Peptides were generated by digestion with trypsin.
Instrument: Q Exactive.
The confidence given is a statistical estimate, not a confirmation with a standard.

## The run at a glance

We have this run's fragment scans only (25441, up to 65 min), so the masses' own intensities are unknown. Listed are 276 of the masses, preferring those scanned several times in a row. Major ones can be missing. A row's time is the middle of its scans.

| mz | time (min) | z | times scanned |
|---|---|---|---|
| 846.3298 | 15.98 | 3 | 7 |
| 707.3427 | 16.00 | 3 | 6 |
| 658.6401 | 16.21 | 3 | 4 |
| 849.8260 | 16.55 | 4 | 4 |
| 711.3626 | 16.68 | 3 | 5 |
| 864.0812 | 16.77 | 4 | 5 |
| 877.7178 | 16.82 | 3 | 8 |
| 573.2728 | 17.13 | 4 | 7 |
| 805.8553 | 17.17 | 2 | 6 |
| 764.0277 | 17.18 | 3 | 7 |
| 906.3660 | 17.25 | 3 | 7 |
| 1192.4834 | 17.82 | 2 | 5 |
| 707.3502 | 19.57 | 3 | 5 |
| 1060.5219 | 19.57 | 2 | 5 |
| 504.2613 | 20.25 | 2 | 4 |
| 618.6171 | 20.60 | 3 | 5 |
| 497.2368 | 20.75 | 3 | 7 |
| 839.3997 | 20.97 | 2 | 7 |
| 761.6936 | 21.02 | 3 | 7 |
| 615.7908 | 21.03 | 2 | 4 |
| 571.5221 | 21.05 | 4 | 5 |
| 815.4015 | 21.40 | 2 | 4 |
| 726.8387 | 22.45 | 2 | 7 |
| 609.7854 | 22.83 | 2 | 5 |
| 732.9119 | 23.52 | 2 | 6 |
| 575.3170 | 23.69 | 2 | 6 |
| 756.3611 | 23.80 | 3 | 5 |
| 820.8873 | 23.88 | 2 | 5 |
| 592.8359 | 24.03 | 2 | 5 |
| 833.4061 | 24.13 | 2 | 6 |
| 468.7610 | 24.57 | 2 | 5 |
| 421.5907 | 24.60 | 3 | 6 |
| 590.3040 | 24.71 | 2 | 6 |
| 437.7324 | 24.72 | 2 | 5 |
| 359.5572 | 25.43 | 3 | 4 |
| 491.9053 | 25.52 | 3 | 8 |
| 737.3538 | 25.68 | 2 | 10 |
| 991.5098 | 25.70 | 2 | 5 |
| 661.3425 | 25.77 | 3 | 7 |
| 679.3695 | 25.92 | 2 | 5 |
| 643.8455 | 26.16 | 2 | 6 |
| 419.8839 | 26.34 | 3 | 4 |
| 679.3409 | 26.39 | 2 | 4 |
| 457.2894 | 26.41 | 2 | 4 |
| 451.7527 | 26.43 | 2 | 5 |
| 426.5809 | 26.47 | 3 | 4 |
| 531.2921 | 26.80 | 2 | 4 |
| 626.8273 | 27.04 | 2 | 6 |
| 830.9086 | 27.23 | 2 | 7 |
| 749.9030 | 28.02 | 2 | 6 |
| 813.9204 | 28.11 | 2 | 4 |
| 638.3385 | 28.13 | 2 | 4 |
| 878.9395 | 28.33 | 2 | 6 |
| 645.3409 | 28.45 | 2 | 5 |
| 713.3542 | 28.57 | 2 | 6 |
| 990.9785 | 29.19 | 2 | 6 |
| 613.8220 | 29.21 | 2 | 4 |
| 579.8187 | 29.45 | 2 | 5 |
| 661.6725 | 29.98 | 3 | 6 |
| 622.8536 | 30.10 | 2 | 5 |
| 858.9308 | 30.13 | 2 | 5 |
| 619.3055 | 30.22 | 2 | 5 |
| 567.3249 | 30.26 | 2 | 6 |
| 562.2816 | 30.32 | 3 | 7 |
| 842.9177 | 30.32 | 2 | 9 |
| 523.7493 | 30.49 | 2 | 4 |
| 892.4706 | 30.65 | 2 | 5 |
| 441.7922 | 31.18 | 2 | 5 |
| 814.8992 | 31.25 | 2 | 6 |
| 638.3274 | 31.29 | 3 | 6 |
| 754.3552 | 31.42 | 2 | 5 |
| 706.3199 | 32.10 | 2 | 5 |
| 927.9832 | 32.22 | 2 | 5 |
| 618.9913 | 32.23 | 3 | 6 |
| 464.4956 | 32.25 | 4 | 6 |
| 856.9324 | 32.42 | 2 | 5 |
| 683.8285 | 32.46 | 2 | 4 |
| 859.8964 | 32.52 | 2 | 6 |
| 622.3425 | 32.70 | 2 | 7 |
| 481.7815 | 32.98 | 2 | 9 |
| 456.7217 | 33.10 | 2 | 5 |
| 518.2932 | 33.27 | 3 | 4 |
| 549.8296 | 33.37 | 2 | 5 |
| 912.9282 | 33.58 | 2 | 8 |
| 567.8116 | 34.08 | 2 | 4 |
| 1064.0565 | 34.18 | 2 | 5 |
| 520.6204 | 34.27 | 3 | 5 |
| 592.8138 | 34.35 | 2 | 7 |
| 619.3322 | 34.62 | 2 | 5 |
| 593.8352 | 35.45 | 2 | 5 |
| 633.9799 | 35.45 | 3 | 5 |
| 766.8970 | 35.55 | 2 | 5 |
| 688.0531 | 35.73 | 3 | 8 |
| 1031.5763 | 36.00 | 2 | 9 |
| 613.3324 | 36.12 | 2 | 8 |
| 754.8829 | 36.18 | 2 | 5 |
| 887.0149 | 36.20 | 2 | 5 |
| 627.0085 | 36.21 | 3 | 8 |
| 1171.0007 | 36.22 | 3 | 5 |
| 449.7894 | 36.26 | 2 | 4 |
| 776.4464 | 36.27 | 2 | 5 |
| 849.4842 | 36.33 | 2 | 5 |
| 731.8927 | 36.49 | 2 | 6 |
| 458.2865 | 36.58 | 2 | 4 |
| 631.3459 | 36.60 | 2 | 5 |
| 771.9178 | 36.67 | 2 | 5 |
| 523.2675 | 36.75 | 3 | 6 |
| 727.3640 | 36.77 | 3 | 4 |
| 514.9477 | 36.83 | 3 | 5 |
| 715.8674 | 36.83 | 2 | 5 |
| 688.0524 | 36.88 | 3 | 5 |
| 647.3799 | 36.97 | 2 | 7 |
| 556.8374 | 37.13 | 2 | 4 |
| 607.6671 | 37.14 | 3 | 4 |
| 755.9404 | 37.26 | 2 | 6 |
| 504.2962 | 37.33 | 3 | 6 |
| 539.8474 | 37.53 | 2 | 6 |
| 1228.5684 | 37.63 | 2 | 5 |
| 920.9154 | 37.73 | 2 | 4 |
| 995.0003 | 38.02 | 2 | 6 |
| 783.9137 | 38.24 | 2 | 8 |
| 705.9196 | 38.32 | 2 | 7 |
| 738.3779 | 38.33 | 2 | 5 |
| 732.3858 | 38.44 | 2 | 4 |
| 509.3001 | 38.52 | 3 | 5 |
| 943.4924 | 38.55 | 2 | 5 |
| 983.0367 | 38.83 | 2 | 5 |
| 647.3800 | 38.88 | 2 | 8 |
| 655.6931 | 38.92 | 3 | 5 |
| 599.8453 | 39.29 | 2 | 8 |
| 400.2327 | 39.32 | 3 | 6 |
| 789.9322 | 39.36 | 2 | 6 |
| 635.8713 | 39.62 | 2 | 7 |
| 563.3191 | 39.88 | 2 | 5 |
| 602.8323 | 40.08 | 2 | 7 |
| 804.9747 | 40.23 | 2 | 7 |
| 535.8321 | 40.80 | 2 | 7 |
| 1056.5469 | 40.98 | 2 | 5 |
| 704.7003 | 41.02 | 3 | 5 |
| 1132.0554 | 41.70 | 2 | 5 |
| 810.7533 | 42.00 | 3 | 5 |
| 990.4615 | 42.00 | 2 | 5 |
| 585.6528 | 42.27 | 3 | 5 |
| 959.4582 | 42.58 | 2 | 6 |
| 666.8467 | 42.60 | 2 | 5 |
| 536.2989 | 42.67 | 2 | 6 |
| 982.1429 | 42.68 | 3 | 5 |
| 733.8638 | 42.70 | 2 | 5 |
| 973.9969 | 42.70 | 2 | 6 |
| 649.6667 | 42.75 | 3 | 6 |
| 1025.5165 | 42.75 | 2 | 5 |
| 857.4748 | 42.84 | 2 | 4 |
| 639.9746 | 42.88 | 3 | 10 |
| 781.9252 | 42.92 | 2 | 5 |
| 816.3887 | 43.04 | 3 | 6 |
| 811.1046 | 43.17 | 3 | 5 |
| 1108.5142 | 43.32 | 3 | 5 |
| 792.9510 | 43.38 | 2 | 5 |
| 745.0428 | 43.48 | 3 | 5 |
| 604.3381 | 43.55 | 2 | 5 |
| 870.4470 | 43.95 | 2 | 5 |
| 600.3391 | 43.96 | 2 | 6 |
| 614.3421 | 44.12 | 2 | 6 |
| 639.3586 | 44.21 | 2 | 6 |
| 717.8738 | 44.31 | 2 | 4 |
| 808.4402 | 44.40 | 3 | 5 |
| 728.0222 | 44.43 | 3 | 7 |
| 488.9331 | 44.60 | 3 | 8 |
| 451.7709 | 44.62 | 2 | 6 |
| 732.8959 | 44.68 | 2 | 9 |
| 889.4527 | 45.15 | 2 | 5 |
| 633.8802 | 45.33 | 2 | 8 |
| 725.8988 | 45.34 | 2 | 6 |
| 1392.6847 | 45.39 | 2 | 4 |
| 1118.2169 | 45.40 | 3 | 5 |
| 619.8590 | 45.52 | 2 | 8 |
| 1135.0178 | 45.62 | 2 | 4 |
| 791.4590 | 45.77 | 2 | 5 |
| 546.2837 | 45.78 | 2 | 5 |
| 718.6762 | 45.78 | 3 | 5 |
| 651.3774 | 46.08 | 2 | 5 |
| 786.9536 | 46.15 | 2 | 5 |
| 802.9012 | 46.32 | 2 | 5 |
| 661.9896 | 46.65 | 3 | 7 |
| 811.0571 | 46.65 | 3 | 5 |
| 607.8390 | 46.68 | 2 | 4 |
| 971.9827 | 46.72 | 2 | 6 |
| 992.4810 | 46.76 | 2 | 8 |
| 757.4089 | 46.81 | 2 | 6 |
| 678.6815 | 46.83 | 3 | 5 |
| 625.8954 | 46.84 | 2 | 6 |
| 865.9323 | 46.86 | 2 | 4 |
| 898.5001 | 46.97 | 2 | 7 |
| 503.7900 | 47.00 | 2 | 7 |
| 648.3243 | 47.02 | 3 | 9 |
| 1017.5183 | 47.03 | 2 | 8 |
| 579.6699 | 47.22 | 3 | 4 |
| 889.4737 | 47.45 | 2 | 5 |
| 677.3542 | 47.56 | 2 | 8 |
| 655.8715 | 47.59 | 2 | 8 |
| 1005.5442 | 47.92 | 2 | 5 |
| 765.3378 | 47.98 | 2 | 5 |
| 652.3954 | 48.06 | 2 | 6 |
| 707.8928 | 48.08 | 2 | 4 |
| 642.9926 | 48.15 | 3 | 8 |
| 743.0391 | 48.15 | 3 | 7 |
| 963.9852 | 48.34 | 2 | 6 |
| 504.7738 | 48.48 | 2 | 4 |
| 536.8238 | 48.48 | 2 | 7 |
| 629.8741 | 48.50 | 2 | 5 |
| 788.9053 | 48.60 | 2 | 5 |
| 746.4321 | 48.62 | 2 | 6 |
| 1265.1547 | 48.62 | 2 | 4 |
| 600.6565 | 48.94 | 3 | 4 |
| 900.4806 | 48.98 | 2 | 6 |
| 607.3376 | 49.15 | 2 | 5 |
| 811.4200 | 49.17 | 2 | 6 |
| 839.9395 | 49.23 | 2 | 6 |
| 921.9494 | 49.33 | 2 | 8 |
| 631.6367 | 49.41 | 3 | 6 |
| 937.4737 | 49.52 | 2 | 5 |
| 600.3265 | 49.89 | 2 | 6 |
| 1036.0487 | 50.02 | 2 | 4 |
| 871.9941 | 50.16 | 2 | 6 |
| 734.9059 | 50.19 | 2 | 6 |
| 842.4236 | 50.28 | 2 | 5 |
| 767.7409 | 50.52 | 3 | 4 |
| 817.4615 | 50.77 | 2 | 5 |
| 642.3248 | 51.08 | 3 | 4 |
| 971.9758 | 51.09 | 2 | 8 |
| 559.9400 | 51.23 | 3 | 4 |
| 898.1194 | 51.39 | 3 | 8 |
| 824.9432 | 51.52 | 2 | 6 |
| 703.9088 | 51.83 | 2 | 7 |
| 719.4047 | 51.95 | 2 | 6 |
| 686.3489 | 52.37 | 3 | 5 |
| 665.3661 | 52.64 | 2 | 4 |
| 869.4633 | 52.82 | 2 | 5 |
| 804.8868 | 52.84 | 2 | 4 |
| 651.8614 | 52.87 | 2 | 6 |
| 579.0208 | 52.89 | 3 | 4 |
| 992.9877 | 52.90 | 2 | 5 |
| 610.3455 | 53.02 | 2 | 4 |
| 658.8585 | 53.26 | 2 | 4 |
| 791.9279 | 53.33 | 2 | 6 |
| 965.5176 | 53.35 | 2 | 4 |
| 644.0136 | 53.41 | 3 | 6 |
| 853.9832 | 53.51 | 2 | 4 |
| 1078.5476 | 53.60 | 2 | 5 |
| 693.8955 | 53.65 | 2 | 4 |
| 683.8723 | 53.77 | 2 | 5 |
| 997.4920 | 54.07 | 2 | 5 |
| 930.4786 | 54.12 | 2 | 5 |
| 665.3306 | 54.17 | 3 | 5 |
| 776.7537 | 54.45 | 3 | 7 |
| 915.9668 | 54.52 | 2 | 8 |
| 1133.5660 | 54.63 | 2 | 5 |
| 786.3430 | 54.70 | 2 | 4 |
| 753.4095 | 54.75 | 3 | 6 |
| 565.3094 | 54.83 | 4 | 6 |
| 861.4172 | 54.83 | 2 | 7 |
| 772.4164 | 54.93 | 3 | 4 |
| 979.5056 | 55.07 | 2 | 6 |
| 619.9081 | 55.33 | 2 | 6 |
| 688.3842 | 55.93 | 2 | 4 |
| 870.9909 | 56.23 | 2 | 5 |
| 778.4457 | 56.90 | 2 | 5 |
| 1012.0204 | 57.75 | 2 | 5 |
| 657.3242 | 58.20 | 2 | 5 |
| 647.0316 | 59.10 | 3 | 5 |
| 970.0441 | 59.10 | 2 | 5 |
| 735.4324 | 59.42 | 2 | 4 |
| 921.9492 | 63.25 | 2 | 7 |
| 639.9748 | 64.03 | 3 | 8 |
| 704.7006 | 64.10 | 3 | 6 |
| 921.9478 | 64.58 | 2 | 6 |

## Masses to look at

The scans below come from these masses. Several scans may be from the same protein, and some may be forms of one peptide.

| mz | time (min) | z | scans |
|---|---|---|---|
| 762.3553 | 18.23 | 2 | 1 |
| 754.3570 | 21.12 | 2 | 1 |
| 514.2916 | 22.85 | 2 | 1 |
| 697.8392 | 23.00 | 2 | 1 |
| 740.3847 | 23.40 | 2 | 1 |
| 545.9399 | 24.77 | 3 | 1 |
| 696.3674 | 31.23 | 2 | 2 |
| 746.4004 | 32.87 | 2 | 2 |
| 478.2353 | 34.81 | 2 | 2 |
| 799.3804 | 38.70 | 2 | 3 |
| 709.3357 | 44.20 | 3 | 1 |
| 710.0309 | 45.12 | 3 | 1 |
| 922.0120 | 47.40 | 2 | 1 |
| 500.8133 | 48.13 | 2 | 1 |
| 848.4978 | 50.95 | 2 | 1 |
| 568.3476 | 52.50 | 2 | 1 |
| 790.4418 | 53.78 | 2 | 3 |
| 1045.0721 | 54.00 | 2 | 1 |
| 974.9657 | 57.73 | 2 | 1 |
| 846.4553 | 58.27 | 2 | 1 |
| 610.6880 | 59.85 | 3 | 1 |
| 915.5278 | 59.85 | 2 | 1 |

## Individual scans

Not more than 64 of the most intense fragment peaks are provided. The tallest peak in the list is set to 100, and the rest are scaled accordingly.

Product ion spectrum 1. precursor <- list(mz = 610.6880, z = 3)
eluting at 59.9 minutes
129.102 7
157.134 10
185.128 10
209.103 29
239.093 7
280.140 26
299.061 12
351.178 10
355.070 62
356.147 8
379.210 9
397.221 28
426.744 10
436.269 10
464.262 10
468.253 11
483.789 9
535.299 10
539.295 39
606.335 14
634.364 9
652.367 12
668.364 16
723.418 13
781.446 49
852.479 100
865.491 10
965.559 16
Candidates, best first: {"KPEELALAIAAAIAAHAGL": "99%"}
Interpreted peaks:
m/z 157.134: internal LA-28
m/z 185.128: internal LA
m/z 209.103: internal AH
m/z 280.140: internal AAH
m/z 351.178: internal AAHA
m/z 356.147: internal PEE
m/z 379.210: y4-18
m/z 397.221: y4
m/z 426.744: b8^2+
m/z 468.253: y5
m/z 539.295: y6
m/z 652.367: y7
m/z 668.364: b6
m/z 723.418: y8
m/z 781.446: b7
m/z 852.479: b8
m/z 865.491: y10
m/z 965.559: b9

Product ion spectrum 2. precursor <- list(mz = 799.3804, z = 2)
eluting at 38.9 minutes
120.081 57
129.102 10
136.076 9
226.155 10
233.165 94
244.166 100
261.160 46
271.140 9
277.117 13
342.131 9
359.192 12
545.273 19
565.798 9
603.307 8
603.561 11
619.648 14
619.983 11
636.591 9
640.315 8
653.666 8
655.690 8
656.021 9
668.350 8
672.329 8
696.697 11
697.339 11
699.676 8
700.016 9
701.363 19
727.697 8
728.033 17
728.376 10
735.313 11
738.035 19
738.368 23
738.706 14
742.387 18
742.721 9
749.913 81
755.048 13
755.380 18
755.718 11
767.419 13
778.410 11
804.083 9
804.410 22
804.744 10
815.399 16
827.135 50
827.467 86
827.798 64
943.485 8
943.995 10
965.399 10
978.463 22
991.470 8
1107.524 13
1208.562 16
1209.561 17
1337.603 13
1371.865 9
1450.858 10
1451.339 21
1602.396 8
Candidates, best first: {"LFETEYNGVWDPK": "99%"}
Interpreted peaks:
m/z 120.081: Imm-F
m/z 129.102: y1-18
m/z 136.076: Imm-Y
m/z 226.155: y2-18
m/z 233.165: a2
m/z 244.166: y2
m/z 261.160: b2
m/z 271.140: internal NGV
m/z 359.192: y3
m/z 545.273: y4
m/z 701.363: y6
m/z 815.399: y7
m/z 978.463: y8
m/z 1208.562: y10
m/z 1209.561: y10 isotope
m/z 1337.603: y11

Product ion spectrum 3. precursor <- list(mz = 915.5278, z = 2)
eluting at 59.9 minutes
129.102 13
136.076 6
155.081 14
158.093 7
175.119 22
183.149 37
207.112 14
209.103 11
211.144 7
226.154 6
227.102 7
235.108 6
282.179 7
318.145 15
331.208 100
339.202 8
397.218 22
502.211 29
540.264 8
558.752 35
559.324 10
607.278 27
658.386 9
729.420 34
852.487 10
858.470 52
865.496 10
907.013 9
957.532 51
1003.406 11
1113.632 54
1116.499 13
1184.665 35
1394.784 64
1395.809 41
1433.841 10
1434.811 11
Same neutral mass as scan 1, at another charge and at about the same time. Recurring here: scan 1's b8, y4 and y10.
Candidates, best first: {"KPEELALAIAAAIAAHAGL": "60%"}
Interpreted peaks:
m/z 226.154: b2
m/z 397.218: y4
m/z 729.420: y16-18^2+
m/z 852.487: b8
m/z 865.496: y10
m/z 907.013: prec-17^2+
m/z 1433.841: b15

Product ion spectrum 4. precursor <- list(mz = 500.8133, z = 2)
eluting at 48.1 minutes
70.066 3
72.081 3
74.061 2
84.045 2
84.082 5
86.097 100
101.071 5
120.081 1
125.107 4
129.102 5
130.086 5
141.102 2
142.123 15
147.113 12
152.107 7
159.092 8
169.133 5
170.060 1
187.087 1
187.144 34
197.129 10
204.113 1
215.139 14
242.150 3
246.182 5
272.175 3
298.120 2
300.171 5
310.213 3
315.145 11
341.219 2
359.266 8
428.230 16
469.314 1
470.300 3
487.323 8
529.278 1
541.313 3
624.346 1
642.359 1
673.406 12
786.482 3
Candidates, best first: {"LTLWQLVK": "99%"}
Interpreted peaks:
m/z 72.081: Imm-V
m/z 74.061: Imm-T
m/z 84.045: Imm-Q-17
m/z 84.082: Imm-K-17
m/z 86.097: Imm-L/I
m/z 101.071: Imm-Q
m/z 129.102: y1-18
m/z 130.086: y1-17
m/z 147.113: y1
m/z 159.092: Imm-W
m/z 187.144: a2
m/z 197.129: b2-18
m/z 215.139: b2
m/z 242.150: internal QL
m/z 246.182: y2
m/z 272.175: internal LW-28
m/z 300.171: internal LW
m/z 310.213: b3-18
m/z 315.145: internal WQ
m/z 341.219: internal QLV
m/z 359.266: y3
m/z 428.230: internal LWQ
m/z 469.314: y4-18
m/z 470.300: y4-17
m/z 487.323: y4
m/z 529.278: internal TLWQ
m/z 541.313: internal LWQL
m/z 624.346: b5-18
m/z 642.359: b5
m/z 673.406: y5
m/z 786.482: y6

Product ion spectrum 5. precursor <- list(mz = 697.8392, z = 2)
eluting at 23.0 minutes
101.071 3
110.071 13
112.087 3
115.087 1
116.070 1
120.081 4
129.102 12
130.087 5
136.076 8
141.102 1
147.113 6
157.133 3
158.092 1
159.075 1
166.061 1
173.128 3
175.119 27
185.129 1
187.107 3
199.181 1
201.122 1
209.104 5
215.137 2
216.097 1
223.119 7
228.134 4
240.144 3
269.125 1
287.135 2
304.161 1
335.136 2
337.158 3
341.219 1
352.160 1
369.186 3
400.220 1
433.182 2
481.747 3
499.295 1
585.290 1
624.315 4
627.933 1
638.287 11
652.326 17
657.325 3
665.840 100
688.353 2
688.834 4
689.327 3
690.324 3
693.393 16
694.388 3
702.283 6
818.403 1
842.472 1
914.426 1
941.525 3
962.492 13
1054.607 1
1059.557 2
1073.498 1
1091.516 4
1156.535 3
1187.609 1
Candidates, best first: {"M[Oxidation]REPGDYLIER": "98%"}
Interpreted peaks:
m/z 112.087: Imm-R-17
m/z 136.076: Imm-Y
m/z 158.092: y1-17
m/z 175.119: y1
m/z 240.144: b2-64
m/z 287.135: y2-17
m/z 304.161: y2
m/z 369.186: b3-64
m/z 400.220: y3-17
m/z 433.182: b3
m/z 481.747: y8^2+
m/z 624.315: y10^2+
m/z 638.287: b6-64
m/z 665.840: prec-64^2+
m/z 688.834: prec-18^2+
m/z 689.327: prec-17^2+
m/z 693.393: y5
m/z 702.283: b6
m/z 962.492: y8
m/z 1073.498: b9-18
m/z 1091.516: b9

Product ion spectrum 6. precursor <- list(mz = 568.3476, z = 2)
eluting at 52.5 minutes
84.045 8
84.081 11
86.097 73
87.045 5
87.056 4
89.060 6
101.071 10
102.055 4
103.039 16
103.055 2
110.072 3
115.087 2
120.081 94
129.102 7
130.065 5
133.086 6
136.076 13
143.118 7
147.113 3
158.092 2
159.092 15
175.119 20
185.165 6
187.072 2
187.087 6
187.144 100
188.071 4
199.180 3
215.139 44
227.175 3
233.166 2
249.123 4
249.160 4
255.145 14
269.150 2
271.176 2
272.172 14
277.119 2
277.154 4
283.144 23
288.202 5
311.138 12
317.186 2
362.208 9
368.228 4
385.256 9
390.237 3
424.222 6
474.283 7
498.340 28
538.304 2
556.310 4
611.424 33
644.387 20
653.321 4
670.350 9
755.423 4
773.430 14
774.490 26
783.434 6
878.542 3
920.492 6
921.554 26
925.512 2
Candidates, best first: {"TLFYIILPR": "99%"}
Interpreted peaks:
m/z 86.097: Imm-L/I
m/z 120.081: Imm-F
m/z 136.076: Imm-Y
m/z 158.092: y1-17
m/z 175.119: y1
m/z 187.144: a2
m/z 199.180: internal II-28
m/z 215.139: b2
m/z 227.175: internal II
m/z 249.160: internal YI-28
m/z 255.145: y2-17
m/z 272.172: y2
m/z 277.154: internal YI
m/z 283.144: internal FY-28
m/z 311.138: internal FY
m/z 362.208: b3
m/z 368.228: y3-17
m/z 385.256: y3
m/z 390.237: internal YII
m/z 424.222: internal LFY
m/z 498.340: y4
m/z 611.424: y5
m/z 774.490: y6
m/z 921.554: y7

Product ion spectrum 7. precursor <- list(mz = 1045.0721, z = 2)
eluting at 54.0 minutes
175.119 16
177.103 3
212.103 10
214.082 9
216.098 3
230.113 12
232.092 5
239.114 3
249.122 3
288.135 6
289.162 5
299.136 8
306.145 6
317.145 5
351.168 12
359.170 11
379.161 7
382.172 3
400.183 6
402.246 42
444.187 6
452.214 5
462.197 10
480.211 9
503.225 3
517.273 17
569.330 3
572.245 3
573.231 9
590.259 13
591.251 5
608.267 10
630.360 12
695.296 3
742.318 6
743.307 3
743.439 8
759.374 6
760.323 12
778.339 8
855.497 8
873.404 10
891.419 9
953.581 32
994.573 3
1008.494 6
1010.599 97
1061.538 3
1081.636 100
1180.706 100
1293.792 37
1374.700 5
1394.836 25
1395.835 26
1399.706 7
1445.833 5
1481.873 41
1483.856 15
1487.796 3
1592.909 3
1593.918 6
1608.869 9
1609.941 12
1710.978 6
Candidates, best first: {"SSGFTQSTIVAGPLLLDLNR": "99%"}
Interpreted peaks:
m/z 175.119: y1
m/z 212.103: internal TQ-18
m/z 214.082: b3-18
m/z 216.098: internal QS
m/z 230.113: internal TQ
m/z 232.092: b3
m/z 249.122: internal FT
m/z 288.135: internal GFT-18
m/z 289.162: y2
m/z 299.136: internal TQS-18
m/z 306.145: internal GFT
m/z 317.145: internal TQS
m/z 351.168: a4
m/z 379.161: b4
m/z 402.246: y3
m/z 452.214: a5
m/z 462.197: b5-18
m/z 480.211: b5
m/z 517.273: y4
m/z 590.259: b6-18
m/z 608.267: b6
m/z 630.360: y5
m/z 695.296: b7
m/z 743.439: y6
m/z 778.339: b8-18
m/z 891.419: b9-18
m/z 953.581: y8
m/z 1008.494: b10
m/z 1010.599: y9
m/z 1061.538: b11-18
m/z 1081.636: y10
m/z 1180.706: y11
m/z 1293.792: y12
m/z 1394.836: y13
m/z 1395.835: y13 isotope
m/z 1481.873: y14
m/z 1592.909: y15-17
m/z 1609.941: y15
m/z 1710.978: y16

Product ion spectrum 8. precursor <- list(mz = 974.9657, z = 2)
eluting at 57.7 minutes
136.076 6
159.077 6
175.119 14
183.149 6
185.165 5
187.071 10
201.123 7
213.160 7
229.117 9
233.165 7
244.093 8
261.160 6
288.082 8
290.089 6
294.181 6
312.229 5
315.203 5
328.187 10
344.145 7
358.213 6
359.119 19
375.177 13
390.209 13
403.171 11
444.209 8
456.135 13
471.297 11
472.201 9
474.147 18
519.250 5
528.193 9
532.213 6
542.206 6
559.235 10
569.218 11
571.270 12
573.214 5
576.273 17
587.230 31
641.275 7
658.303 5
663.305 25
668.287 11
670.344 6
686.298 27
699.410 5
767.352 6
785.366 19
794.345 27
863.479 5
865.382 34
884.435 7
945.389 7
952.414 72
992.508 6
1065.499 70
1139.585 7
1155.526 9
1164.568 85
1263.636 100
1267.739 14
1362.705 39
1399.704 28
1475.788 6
Candidates, best first: {"DAGDDLVVVLSAMSGETNR": "99%"}
Interpreted peaks:
m/z 159.077: a2
m/z 175.119: y1
m/z 185.165: internal LV-28
m/z 187.071: b2
m/z 201.123: internal LS
m/z 213.160: internal LV
m/z 229.117: internal DL
m/z 244.093: b3
m/z 288.082: internal GDD
m/z 312.229: internal LVV
m/z 328.187: internal DLV
m/z 344.145: internal DDL
m/z 359.119: b4
m/z 390.209: y3
m/z 456.135: b5-18
m/z 474.147: b5
m/z 519.250: y4
m/z 559.235: a6
m/z 569.218: b6-18
m/z 576.273: y5
m/z 587.230: b6
m/z 658.303: a7
m/z 663.305: y6
m/z 668.287: b7-18
m/z 686.298: b7
m/z 767.352: b8-18
m/z 785.366: b8
m/z 794.345: y7
m/z 865.382: y8
m/z 884.435: b9
m/z 952.414: y9
m/z 1065.499: y10
m/z 1164.568: y11
m/z 1263.636: y12
m/z 1362.705: y13
m/z 1475.788: y14

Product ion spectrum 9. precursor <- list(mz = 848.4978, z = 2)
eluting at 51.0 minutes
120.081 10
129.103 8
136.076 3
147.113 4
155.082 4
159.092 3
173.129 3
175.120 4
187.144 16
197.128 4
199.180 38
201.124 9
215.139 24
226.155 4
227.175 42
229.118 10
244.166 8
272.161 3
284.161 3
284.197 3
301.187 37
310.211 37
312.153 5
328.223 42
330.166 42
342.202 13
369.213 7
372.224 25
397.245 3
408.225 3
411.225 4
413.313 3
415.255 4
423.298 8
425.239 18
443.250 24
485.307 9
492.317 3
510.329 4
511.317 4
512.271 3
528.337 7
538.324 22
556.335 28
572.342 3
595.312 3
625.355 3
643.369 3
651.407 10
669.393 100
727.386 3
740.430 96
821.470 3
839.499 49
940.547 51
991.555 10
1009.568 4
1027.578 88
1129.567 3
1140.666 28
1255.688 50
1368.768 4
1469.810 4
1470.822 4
Candidates, best first: {"LLTLDLSTVAPSLAGPK": "99%"}
Interpreted peaks:
m/z 129.103: y1-18
m/z 147.113: y1
m/z 155.082: internal GP
m/z 173.129: internal LS-28
m/z 187.144: internal LT-28
m/z 197.128: internal LT-18
m/z 199.180: a2
m/z 201.124: internal LS
m/z 215.139: internal LT
m/z 226.155: y2-18
m/z 227.175: b2
m/z 229.118: internal LD
m/z 244.166: y2
m/z 272.161: internal TVA
m/z 284.161: y3-17
m/z 301.187: y3
m/z 310.211: b3-18
m/z 312.153: internal TLD-18
m/z 328.223: b3
m/z 330.166: internal TLD
m/z 342.202: internal LDL
m/z 369.213: internal TVAP
m/z 372.224: y4
m/z 423.298: b4-18
m/z 443.250: internal LTLD
m/z 485.307: y5
m/z 528.337: a5
m/z 538.324: b5-18
m/z 556.335: b5
m/z 572.342: y6
m/z 651.407: b6-18
m/z 669.393: y7
m/z 740.430: y8
m/z 839.499: y9
m/z 940.547: y10
m/z 1009.568: y11-18
m/z 1027.578: y11
m/z 1140.666: y12
m/z 1255.688: y13
m/z 1368.768: y14
m/z 1469.810: y15
m/z 1470.822: y15 isotope

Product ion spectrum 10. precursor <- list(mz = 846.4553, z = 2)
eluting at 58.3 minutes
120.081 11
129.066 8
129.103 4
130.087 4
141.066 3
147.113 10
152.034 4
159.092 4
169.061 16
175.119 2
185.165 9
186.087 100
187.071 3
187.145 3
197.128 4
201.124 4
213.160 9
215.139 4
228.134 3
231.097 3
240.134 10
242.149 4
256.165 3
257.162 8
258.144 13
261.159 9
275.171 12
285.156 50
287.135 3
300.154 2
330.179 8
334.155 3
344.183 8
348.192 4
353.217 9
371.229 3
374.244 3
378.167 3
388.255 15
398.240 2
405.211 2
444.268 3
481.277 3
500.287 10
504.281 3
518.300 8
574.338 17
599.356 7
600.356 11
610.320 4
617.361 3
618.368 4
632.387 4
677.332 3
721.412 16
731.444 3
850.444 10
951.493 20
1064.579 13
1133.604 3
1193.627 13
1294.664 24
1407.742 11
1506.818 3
Candidates, best first: no peptide assigned

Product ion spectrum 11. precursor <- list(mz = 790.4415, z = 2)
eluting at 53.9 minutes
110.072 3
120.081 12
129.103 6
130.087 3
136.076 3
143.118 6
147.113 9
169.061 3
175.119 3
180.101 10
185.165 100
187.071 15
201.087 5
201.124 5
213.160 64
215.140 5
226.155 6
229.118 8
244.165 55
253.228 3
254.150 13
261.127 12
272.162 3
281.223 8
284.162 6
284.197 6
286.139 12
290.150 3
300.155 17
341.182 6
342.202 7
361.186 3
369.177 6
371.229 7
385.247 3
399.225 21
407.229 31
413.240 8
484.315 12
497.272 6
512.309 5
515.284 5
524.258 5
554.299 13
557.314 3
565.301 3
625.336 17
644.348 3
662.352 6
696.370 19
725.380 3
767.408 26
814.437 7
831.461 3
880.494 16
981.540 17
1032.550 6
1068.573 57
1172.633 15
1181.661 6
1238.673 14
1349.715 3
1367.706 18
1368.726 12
Candidates, best first: {"LVEGISTLAAAFYPK": "99%"}
Interpreted peaks:
m/z 120.081: Imm-F
m/z 129.103: y1-18
m/z 130.087: y1-17
m/z 136.076: Imm-Y
m/z 147.113: y1
m/z 169.061: internal EG-18
m/z 185.165: a2
m/z 187.071: internal EG
m/z 201.124: internal IS
m/z 213.160: b2
m/z 215.140: internal TL
m/z 226.155: y2-18
m/z 229.118: internal VE
m/z 244.165: y2
m/z 286.139: internal VEG
m/z 290.150: internal AAF
m/z 300.155: internal EGI
m/z 342.202: b3
m/z 361.186: internal AAAF
m/z 371.229: a4
m/z 399.225: b4
m/z 407.229: y3
m/z 484.315: a5
m/z 512.309: b5
m/z 554.299: y4
m/z 625.336: y5
m/z 696.370: y6
m/z 725.380: y14-17^2+
m/z 767.408: y7
m/z 880.494: y8
m/z 981.540: y9
m/z 1068.573: y10
m/z 1181.661: y11
m/z 1238.673: y12
m/z 1349.715: y13-18
m/z 1367.706: y13

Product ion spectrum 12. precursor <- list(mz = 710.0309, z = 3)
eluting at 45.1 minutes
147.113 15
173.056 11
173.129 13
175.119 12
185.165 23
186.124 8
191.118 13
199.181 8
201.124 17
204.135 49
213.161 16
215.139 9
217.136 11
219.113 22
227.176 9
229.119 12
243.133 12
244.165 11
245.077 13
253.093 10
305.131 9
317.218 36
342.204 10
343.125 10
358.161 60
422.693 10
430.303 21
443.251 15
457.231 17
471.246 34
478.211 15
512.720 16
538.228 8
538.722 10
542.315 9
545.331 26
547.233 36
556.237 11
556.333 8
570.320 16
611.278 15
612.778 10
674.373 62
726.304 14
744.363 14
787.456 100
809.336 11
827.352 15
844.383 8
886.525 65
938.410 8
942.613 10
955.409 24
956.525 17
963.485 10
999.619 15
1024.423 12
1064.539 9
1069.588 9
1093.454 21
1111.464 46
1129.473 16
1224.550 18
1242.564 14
Candidates, best first: {"DGSTIHDTQSSLVLEDLIGK": "99%"}
Interpreted peaks:
m/z 147.113: y1
m/z 173.056: b2
m/z 173.129: internal SL-28
m/z 185.165: internal LV-28
m/z 186.124: y2-18
m/z 199.181: internal LI-28
m/z 201.124: internal SL
m/z 204.135: y2
m/z 213.161: internal LV
m/z 215.139: internal TI
m/z 227.176: internal LI
m/z 229.119: internal DL
m/z 243.133: internal LE
m/z 245.077: internal ED
m/z 253.093: internal HD
m/z 317.218: y3
m/z 342.204: internal VLE
m/z 343.125: b4-18
m/z 358.161: internal LED
m/z 430.303: y4
m/z 457.231: internal VLED
m/z 471.246: internal LEDL
m/z 478.211: b9^2+
m/z 512.720: b10-18^2+
m/z 545.331: y5
m/z 556.237: b11-18^2+
m/z 611.278: b6
m/z 612.778: b12-18^2+
m/z 674.373: y6
m/z 726.304: b7
m/z 787.456: y7
m/z 809.336: b8-18
m/z 827.352: b8
m/z 886.525: y8
m/z 955.409: b9
m/z 999.619: y9
m/z 1024.423: b10-18
m/z 1064.539: prec^2+
m/z 1111.464: b11-18
m/z 1129.473: b11
m/z 1224.550: b12-18
m/z 1242.564: b12

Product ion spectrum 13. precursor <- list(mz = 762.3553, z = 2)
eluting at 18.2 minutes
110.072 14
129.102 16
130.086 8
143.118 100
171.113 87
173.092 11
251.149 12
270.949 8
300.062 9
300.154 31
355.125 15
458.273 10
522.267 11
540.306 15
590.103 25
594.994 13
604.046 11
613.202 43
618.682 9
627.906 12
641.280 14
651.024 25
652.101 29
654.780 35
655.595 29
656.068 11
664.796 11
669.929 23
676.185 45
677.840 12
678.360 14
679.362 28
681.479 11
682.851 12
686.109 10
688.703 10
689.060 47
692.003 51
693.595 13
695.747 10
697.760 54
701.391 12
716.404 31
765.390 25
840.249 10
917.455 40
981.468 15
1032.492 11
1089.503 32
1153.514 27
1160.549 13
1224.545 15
Candidates, best first: {"AVEAGDSESGVTVM[Oxidation]R": "99%"}
Interpreted peaks:
m/z 143.118: a2
m/z 171.113: b2
m/z 300.154: b3
m/z 458.273: y4-64
m/z 522.267: y4
m/z 678.360: y6
m/z 701.391: y7-64
m/z 765.390: y7
m/z 981.468: y9
m/z 1032.492: y10-64
m/z 1153.514: y11
m/z 1160.549: y12-64
m/z 1224.545: y12

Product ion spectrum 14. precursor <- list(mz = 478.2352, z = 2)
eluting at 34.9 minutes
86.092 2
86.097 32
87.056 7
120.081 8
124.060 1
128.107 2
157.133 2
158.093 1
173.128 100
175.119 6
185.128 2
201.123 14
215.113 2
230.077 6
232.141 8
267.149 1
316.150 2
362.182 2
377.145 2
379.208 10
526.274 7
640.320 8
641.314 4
Candidates, best first: {"SLDNFFGR": "99%"}
Interpreted peaks:
m/z 86.097: Imm-L/I
m/z 87.056: Imm-N
m/z 120.081: Imm-F
m/z 158.093: y1-17
m/z 173.128: a2
m/z 175.119: y1
m/z 201.123: b2
m/z 215.113: y2-17
m/z 230.077: internal DN
m/z 232.141: y2
m/z 316.150: b3
m/z 362.182: y3-17
m/z 377.145: internal DNF
m/z 379.208: y3
m/z 526.274: y4
m/z 640.320: y5

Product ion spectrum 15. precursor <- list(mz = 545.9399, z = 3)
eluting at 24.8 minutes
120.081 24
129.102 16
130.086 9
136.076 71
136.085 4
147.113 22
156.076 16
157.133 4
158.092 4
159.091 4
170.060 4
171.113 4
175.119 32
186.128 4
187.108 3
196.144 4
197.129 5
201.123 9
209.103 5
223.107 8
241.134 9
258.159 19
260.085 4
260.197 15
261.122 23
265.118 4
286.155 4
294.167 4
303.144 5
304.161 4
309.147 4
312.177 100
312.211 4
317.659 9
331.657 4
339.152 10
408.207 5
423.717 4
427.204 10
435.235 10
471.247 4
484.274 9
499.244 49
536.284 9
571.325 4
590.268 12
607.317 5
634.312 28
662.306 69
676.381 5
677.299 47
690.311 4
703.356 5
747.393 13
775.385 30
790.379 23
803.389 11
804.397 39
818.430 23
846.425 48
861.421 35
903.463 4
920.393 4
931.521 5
Candidates, best first: {"RPMNYLALSYDHR": "99%"}
Interpreted peaks:
m/z 136.076: Imm-Y
m/z 158.092: y1-17
m/z 175.119: y1
m/z 201.123: internal LS
m/z 294.167: y2-18
m/z 312.177: y2
m/z 331.657: b5^2+
m/z 339.152: y5^2+
m/z 423.717: b7^2+
m/z 427.204: y3
m/z 471.247: a4
m/z 499.244: b4
m/z 590.268: y4
m/z 634.312: a5
m/z 662.306: b5
m/z 677.299: y5
m/z 747.393: a6
m/z 775.385: b6
m/z 790.379: y6
m/z 818.430: a7
m/z 846.425: b7
m/z 861.421: y7

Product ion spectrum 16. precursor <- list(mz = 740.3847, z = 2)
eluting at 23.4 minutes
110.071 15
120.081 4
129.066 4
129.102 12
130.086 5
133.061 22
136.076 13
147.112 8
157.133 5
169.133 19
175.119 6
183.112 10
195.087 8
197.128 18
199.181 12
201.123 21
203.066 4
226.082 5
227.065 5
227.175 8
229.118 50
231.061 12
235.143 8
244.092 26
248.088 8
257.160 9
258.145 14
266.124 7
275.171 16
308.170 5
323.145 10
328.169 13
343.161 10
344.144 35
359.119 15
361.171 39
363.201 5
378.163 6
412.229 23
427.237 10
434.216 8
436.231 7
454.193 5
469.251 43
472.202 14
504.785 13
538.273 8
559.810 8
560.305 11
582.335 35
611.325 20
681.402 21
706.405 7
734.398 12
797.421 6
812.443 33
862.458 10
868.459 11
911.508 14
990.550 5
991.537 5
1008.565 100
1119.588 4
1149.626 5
Candidates, best first: {"LDDQPVMVIGHQK": "99%"}
Interpreted peaks:
m/z 110.071: Imm-H
m/z 129.102: y1-18
m/z 130.086: y1-17
m/z 147.112: y1
m/z 169.133: internal PV-28
m/z 195.087: internal GH
m/z 197.128: internal PV
m/z 201.123: a2
m/z 203.066: internal DD-28
m/z 229.118: b2
m/z 231.061: internal DD
m/z 244.092: internal DQ
m/z 257.160: y2-18
m/z 258.145: y2-17
m/z 266.124: internal HQ
m/z 275.171: y2
m/z 308.170: internal IGH
m/z 323.145: internal GHQ
m/z 328.169: internal PVM
m/z 344.144: b3
m/z 359.119: internal DDQ
m/z 412.229: y3
m/z 427.237: internal PVMV
m/z 436.231: internal IGHQ
m/z 454.193: b4-18
m/z 469.251: y4
m/z 472.202: b4
m/z 504.785: y9^2+
m/z 560.305: y10-17^2+
m/z 582.335: y5
m/z 681.402: y6
m/z 812.443: y7
m/z 911.508: y8
m/z 991.537: y9-17
m/z 1008.565: y9
m/z 1119.588: y10-17

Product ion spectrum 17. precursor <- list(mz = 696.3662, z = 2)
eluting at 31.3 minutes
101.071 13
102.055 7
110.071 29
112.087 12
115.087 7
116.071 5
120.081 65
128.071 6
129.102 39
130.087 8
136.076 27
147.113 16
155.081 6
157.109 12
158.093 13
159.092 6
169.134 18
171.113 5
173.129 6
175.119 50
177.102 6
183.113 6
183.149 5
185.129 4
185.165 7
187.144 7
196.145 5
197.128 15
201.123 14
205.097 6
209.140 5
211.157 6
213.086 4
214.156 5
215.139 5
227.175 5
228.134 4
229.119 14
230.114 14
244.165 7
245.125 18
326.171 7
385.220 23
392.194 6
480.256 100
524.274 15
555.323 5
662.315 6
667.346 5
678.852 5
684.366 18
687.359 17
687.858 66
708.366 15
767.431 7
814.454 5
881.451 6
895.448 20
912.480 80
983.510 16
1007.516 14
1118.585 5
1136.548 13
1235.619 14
Candidates, best first: {"RVEGLEIDAFSR": "99%"}
Interpreted peaks:
m/z 102.055: Imm-E
m/z 112.087: Imm-R-17
m/z 120.081: Imm-F
m/z 157.109: y1-18
m/z 158.093: y1-17
m/z 171.113: internal GL
m/z 175.119: y1
m/z 201.123: internal VE-28
m/z 229.119: internal VE
m/z 245.125: y2-17
m/z 385.220: b3
m/z 392.194: y3-17
m/z 480.256: y4
m/z 555.323: b5
m/z 667.346: b6-17
m/z 684.366: b6
m/z 687.359: prec-18^2+
m/z 687.858: prec-17^2+
m/z 708.366: y6
m/z 895.448: b8-17
m/z 912.480: b8
m/z 983.510: b9
m/z 1007.516: y9
m/z 1136.548: y10
m/z 1235.619: y11

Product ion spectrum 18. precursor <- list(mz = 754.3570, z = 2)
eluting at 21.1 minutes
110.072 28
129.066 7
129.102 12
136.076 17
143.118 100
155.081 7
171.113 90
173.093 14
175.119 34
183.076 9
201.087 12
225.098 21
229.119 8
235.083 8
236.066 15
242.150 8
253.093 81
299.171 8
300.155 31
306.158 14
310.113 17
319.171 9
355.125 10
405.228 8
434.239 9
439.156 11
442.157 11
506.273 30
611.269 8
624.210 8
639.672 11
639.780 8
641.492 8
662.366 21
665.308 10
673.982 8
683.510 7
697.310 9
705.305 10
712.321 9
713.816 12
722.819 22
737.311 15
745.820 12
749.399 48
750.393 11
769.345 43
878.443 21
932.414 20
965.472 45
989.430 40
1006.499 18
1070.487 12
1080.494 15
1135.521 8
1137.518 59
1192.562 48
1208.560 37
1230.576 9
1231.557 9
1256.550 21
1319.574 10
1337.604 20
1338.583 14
Against scan 13, the neutral mass is about 16.00 Da lighter. The peaks in common include that scan's b2 and b3. Shifted by that mass: that scan's y4 to 506.273, y6 to 662.366, y7 to 749.399, y9 to 965.472, y11 to 1137.518.
Candidates, best first: {"AVEAGDSESGVTVMR": "99%"}
Interpreted peaks:
m/z 129.066: internal AG
m/z 143.118: a2
m/z 171.113: b2
m/z 173.093: internal EA-28
m/z 175.119: y1
m/z 183.076: internal EA-18
m/z 201.087: internal EA
m/z 229.119: internal VE
m/z 300.155: b3
m/z 306.158: y2
m/z 405.228: y3
m/z 506.273: y4
m/z 662.366: y6
m/z 749.399: y7
m/z 878.443: y8
m/z 965.472: y9
m/z 1080.494: y10
m/z 1137.518: y11
m/z 1208.560: y12
m/z 1319.574: y13-18
m/z 1337.604: y13
Likely also present: DHGESFQM[Oxidation]LESGR (2+, m/z 754.82): b2 253.093, b3 310.113, y3 319.171, b4 439.156, y9 1070.487, y11 1256.550

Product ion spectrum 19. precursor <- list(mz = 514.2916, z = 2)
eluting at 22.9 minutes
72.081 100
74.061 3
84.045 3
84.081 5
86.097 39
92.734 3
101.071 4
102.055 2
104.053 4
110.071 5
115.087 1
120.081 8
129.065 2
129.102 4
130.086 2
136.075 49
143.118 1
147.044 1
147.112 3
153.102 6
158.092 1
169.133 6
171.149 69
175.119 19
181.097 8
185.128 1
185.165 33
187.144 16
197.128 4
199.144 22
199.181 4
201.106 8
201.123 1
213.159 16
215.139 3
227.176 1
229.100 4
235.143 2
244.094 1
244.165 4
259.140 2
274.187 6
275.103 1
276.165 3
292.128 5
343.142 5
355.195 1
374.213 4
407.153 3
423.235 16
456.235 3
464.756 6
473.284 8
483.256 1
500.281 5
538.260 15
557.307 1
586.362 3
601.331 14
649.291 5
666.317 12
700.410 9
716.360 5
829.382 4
Candidates, best first: {"VLVDTPEVR": "99%"}
Interpreted peaks:
m/z 72.081: Imm-V
m/z 74.061: Imm-T
m/z 84.045: Imm-E-18
m/z 86.097: Imm-L/I
m/z 102.055: Imm-E
m/z 158.092: y1-17
m/z 175.119: y1
m/z 185.165: a2
m/z 213.159: b2
m/z 274.187: y2
m/z 464.756: y8^2+
m/z 483.256: y4-17
m/z 500.281: y4
m/z 601.331: y5
m/z 716.360: y6
Likely also present: VVYQDFTR (2+, m/z 514.26): b2 199.144, y2 276.165, y3 423.235, y4 538.260, y5 666.317, y6 829.382

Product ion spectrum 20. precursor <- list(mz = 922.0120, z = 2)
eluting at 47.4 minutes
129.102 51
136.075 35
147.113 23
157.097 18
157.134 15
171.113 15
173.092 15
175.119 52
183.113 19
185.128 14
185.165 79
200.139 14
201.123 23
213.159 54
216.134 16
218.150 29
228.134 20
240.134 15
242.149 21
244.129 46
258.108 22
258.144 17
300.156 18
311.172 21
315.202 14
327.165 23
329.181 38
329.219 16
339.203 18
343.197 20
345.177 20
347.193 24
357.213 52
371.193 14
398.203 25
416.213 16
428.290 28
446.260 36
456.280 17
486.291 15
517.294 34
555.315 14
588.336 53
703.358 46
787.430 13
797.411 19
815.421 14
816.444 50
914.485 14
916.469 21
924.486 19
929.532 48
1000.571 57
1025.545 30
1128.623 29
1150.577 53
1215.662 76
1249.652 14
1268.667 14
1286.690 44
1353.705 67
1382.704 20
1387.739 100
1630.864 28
Candidates, best first: {"IVSGVTASQALLDAAVEAK": "99%"}
Interpreted peaks:
m/z 129.102: y1-18
m/z 147.113: y1
m/z 157.097: internal GV
m/z 157.134: internal AL-28
m/z 171.113: internal AV
m/z 173.092: internal TA
m/z 185.128: internal AL
m/z 185.165: a2
m/z 200.139: y2-18
m/z 201.123: y2-17
m/z 213.159: b2
m/z 218.150: y2
m/z 240.134: internal GVT-18
m/z 242.149: internal AAV
m/z 244.129: internal VSG
m/z 258.108: internal DAA
m/z 258.144: internal GVT
m/z 300.156: internal LDA
m/z 329.181: y3-18
m/z 329.219: a4
m/z 339.203: b4-18
m/z 343.197: internal VSGV
m/z 345.177: internal SGVT
m/z 347.193: y3
m/z 357.213: b4
m/z 371.193: internal LDAA
m/z 446.260: y4
m/z 456.280: b5
m/z 517.294: y5
m/z 588.336: y6
m/z 703.358: y7
m/z 816.444: y8
m/z 914.485: b10
m/z 929.532: y9
m/z 1000.571: y10
m/z 1128.623: y11
m/z 1215.662: y12
m/z 1268.667: y13-18
m/z 1286.690: y13
m/z 1387.739: y14
m/z 1630.864: y17

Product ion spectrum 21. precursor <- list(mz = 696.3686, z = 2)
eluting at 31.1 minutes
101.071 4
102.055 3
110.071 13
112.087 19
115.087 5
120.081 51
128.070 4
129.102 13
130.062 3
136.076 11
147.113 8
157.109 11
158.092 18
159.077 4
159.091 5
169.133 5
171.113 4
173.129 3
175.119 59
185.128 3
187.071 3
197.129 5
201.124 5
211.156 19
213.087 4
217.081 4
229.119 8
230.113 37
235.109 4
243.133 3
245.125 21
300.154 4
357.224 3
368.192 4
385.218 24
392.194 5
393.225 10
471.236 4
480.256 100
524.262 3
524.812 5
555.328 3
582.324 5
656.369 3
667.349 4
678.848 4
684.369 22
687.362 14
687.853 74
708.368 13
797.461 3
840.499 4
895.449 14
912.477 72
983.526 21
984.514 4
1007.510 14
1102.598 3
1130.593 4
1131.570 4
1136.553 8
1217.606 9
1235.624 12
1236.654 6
Same precursor as scan 17 and at about the same time. Shared peaks include scan 17's b8, b9, y1, y4, y6, y9, y10 and y11.
Candidates, best first: {"RVEGLEIDAFSR": "99%"}
Interpreted peaks:
m/z 102.055: Imm-E
m/z 112.087: Imm-R-17
m/z 120.081: Imm-F
m/z 157.109: y1-18
m/z 158.092: y1-17
m/z 159.077: internal EG-28
m/z 171.113: internal GL
m/z 175.119: y1
m/z 187.071: internal EG
m/z 201.124: internal VE-28
m/z 229.119: internal VE
m/z 235.109: internal FS
m/z 243.133: internal LE
m/z 245.125: y2-17
m/z 300.154: internal EGL
m/z 357.224: a3
m/z 368.192: b3-17
m/z 385.218: b3
m/z 392.194: y3-17
m/z 480.256: y4
m/z 555.328: b5
m/z 656.369: a6
m/z 667.349: b6-17
m/z 684.369: b6
m/z 687.362: prec-18^2+
m/z 687.853: prec-17^2+
m/z 708.368: y6
m/z 797.461: b7
m/z 895.449: b8-17
m/z 912.477: b8
m/z 983.526: b9
m/z 1007.510: y9
m/z 1130.593: b10
m/z 1136.553: y10
m/z 1217.606: b11
m/z 1235.624: y11

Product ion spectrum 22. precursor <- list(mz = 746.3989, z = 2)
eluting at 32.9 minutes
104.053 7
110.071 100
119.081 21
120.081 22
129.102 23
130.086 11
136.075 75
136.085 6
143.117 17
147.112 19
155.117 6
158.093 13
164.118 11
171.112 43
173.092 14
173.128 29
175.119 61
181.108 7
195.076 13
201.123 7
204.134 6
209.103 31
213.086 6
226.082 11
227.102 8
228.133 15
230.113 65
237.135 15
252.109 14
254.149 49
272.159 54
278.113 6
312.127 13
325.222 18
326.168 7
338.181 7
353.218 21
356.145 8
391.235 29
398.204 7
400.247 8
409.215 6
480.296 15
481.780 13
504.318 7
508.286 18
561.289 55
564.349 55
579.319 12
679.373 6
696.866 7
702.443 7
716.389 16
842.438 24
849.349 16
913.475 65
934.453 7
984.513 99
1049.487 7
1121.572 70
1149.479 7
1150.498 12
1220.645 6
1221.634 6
Candidates, best first: {"VATVHAAYDYLLR": "99%"}
Interpreted peaks:
m/z 110.071: Imm-H
m/z 136.075: Imm-Y
m/z 143.117: a2
m/z 158.093: y1-17
m/z 171.112: b2
m/z 173.092: internal AT
m/z 173.128: internal TV-28
m/z 175.119: y1
m/z 181.108: internal HA-28
m/z 201.123: internal TV
m/z 209.103: internal HA
m/z 237.135: internal VH
m/z 254.149: b3-18
m/z 272.159: b3
m/z 338.181: internal TVH
m/z 353.218: b4-18
m/z 409.215: internal ATVH
m/z 508.286: b5
m/z 561.289: y9^2+
m/z 564.349: y4
m/z 579.319: b6
m/z 679.373: y5
m/z 696.866: y12^2+
m/z 842.438: y6
m/z 913.475: y7
m/z 984.513: y8
m/z 1121.572: y9
m/z 1220.645: y10

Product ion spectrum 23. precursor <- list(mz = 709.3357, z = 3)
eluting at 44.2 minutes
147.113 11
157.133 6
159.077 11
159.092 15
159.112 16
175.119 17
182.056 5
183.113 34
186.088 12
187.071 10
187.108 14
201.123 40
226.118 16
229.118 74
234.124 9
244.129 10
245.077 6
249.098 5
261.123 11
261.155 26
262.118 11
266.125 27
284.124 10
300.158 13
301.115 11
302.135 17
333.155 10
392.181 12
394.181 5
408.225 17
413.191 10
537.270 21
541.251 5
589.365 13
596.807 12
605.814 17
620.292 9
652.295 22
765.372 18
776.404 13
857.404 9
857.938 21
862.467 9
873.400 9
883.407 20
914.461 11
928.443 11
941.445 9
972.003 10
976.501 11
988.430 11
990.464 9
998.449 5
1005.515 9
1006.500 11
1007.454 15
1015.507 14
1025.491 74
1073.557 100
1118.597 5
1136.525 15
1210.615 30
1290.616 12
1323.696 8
Candidates, best first: {"LDANFFQHQPYLDEFNK": "99%"}
Interpreted peaks:
m/z 147.113: y1
m/z 201.123: a2
m/z 229.118: b2
m/z 244.129: y2-17
m/z 261.155: y2
m/z 300.158: b3
m/z 301.115: internal DAN
m/z 333.155: internal ANF
m/z 392.181: internal YLD
m/z 394.181: internal QHQ
m/z 408.225: y3
m/z 413.191: internal FQH
m/z 537.270: y4
m/z 541.251: internal FQHQ
m/z 652.295: y5
m/z 765.372: y6
m/z 928.443: y7
m/z 990.464: b16^2+
m/z 998.449: y16-17^2+
m/z 1025.491: y8
m/z 1136.525: y9-17
m/z 1290.616: y10

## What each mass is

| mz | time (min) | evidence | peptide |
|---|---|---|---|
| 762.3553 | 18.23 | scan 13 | AVEAGDSESGVTVM[Oxidation]R |
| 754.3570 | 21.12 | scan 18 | AVEAGDSESGVTVMR |
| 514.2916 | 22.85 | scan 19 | VLVDTPEVR |
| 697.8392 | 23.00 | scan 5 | M[Oxidation]REPGDYLIER |
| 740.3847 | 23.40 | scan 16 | LDDQPVMVIGHQK |
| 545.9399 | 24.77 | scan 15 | RPMNYLALSYDHR |
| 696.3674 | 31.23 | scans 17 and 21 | RVEGLEIDAFSR |
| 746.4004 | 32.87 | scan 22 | VATVHAAYDYLLR |
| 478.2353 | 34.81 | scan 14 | SLDNFFGR |
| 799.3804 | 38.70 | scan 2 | LFETEYNGVWDPK |
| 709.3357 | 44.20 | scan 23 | LDANFFQHQPYLDEFNK |
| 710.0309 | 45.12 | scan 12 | DGSTIHDTQSSLVLEDLIGK |
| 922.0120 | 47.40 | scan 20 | IVSGVTASQALLDAAVEAK |
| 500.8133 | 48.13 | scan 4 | LTLWQLVK |
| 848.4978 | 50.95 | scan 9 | LLTLDLSTVAPSLAGPK |
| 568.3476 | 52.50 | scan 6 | TLFYIILPR |
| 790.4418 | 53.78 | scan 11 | LVEGISTLAAAFYPK |
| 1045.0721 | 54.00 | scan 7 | SSGFTQSTIVAGPLLLDLNR |
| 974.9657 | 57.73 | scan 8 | DAGDDLVVVLSAMSGETNR |
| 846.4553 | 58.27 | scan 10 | unlabelled |
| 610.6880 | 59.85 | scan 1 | KPEELALAIAAAIAAHAGL |
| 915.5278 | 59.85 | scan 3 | KPEELALAIAAAIAAHAGL (uncertain) |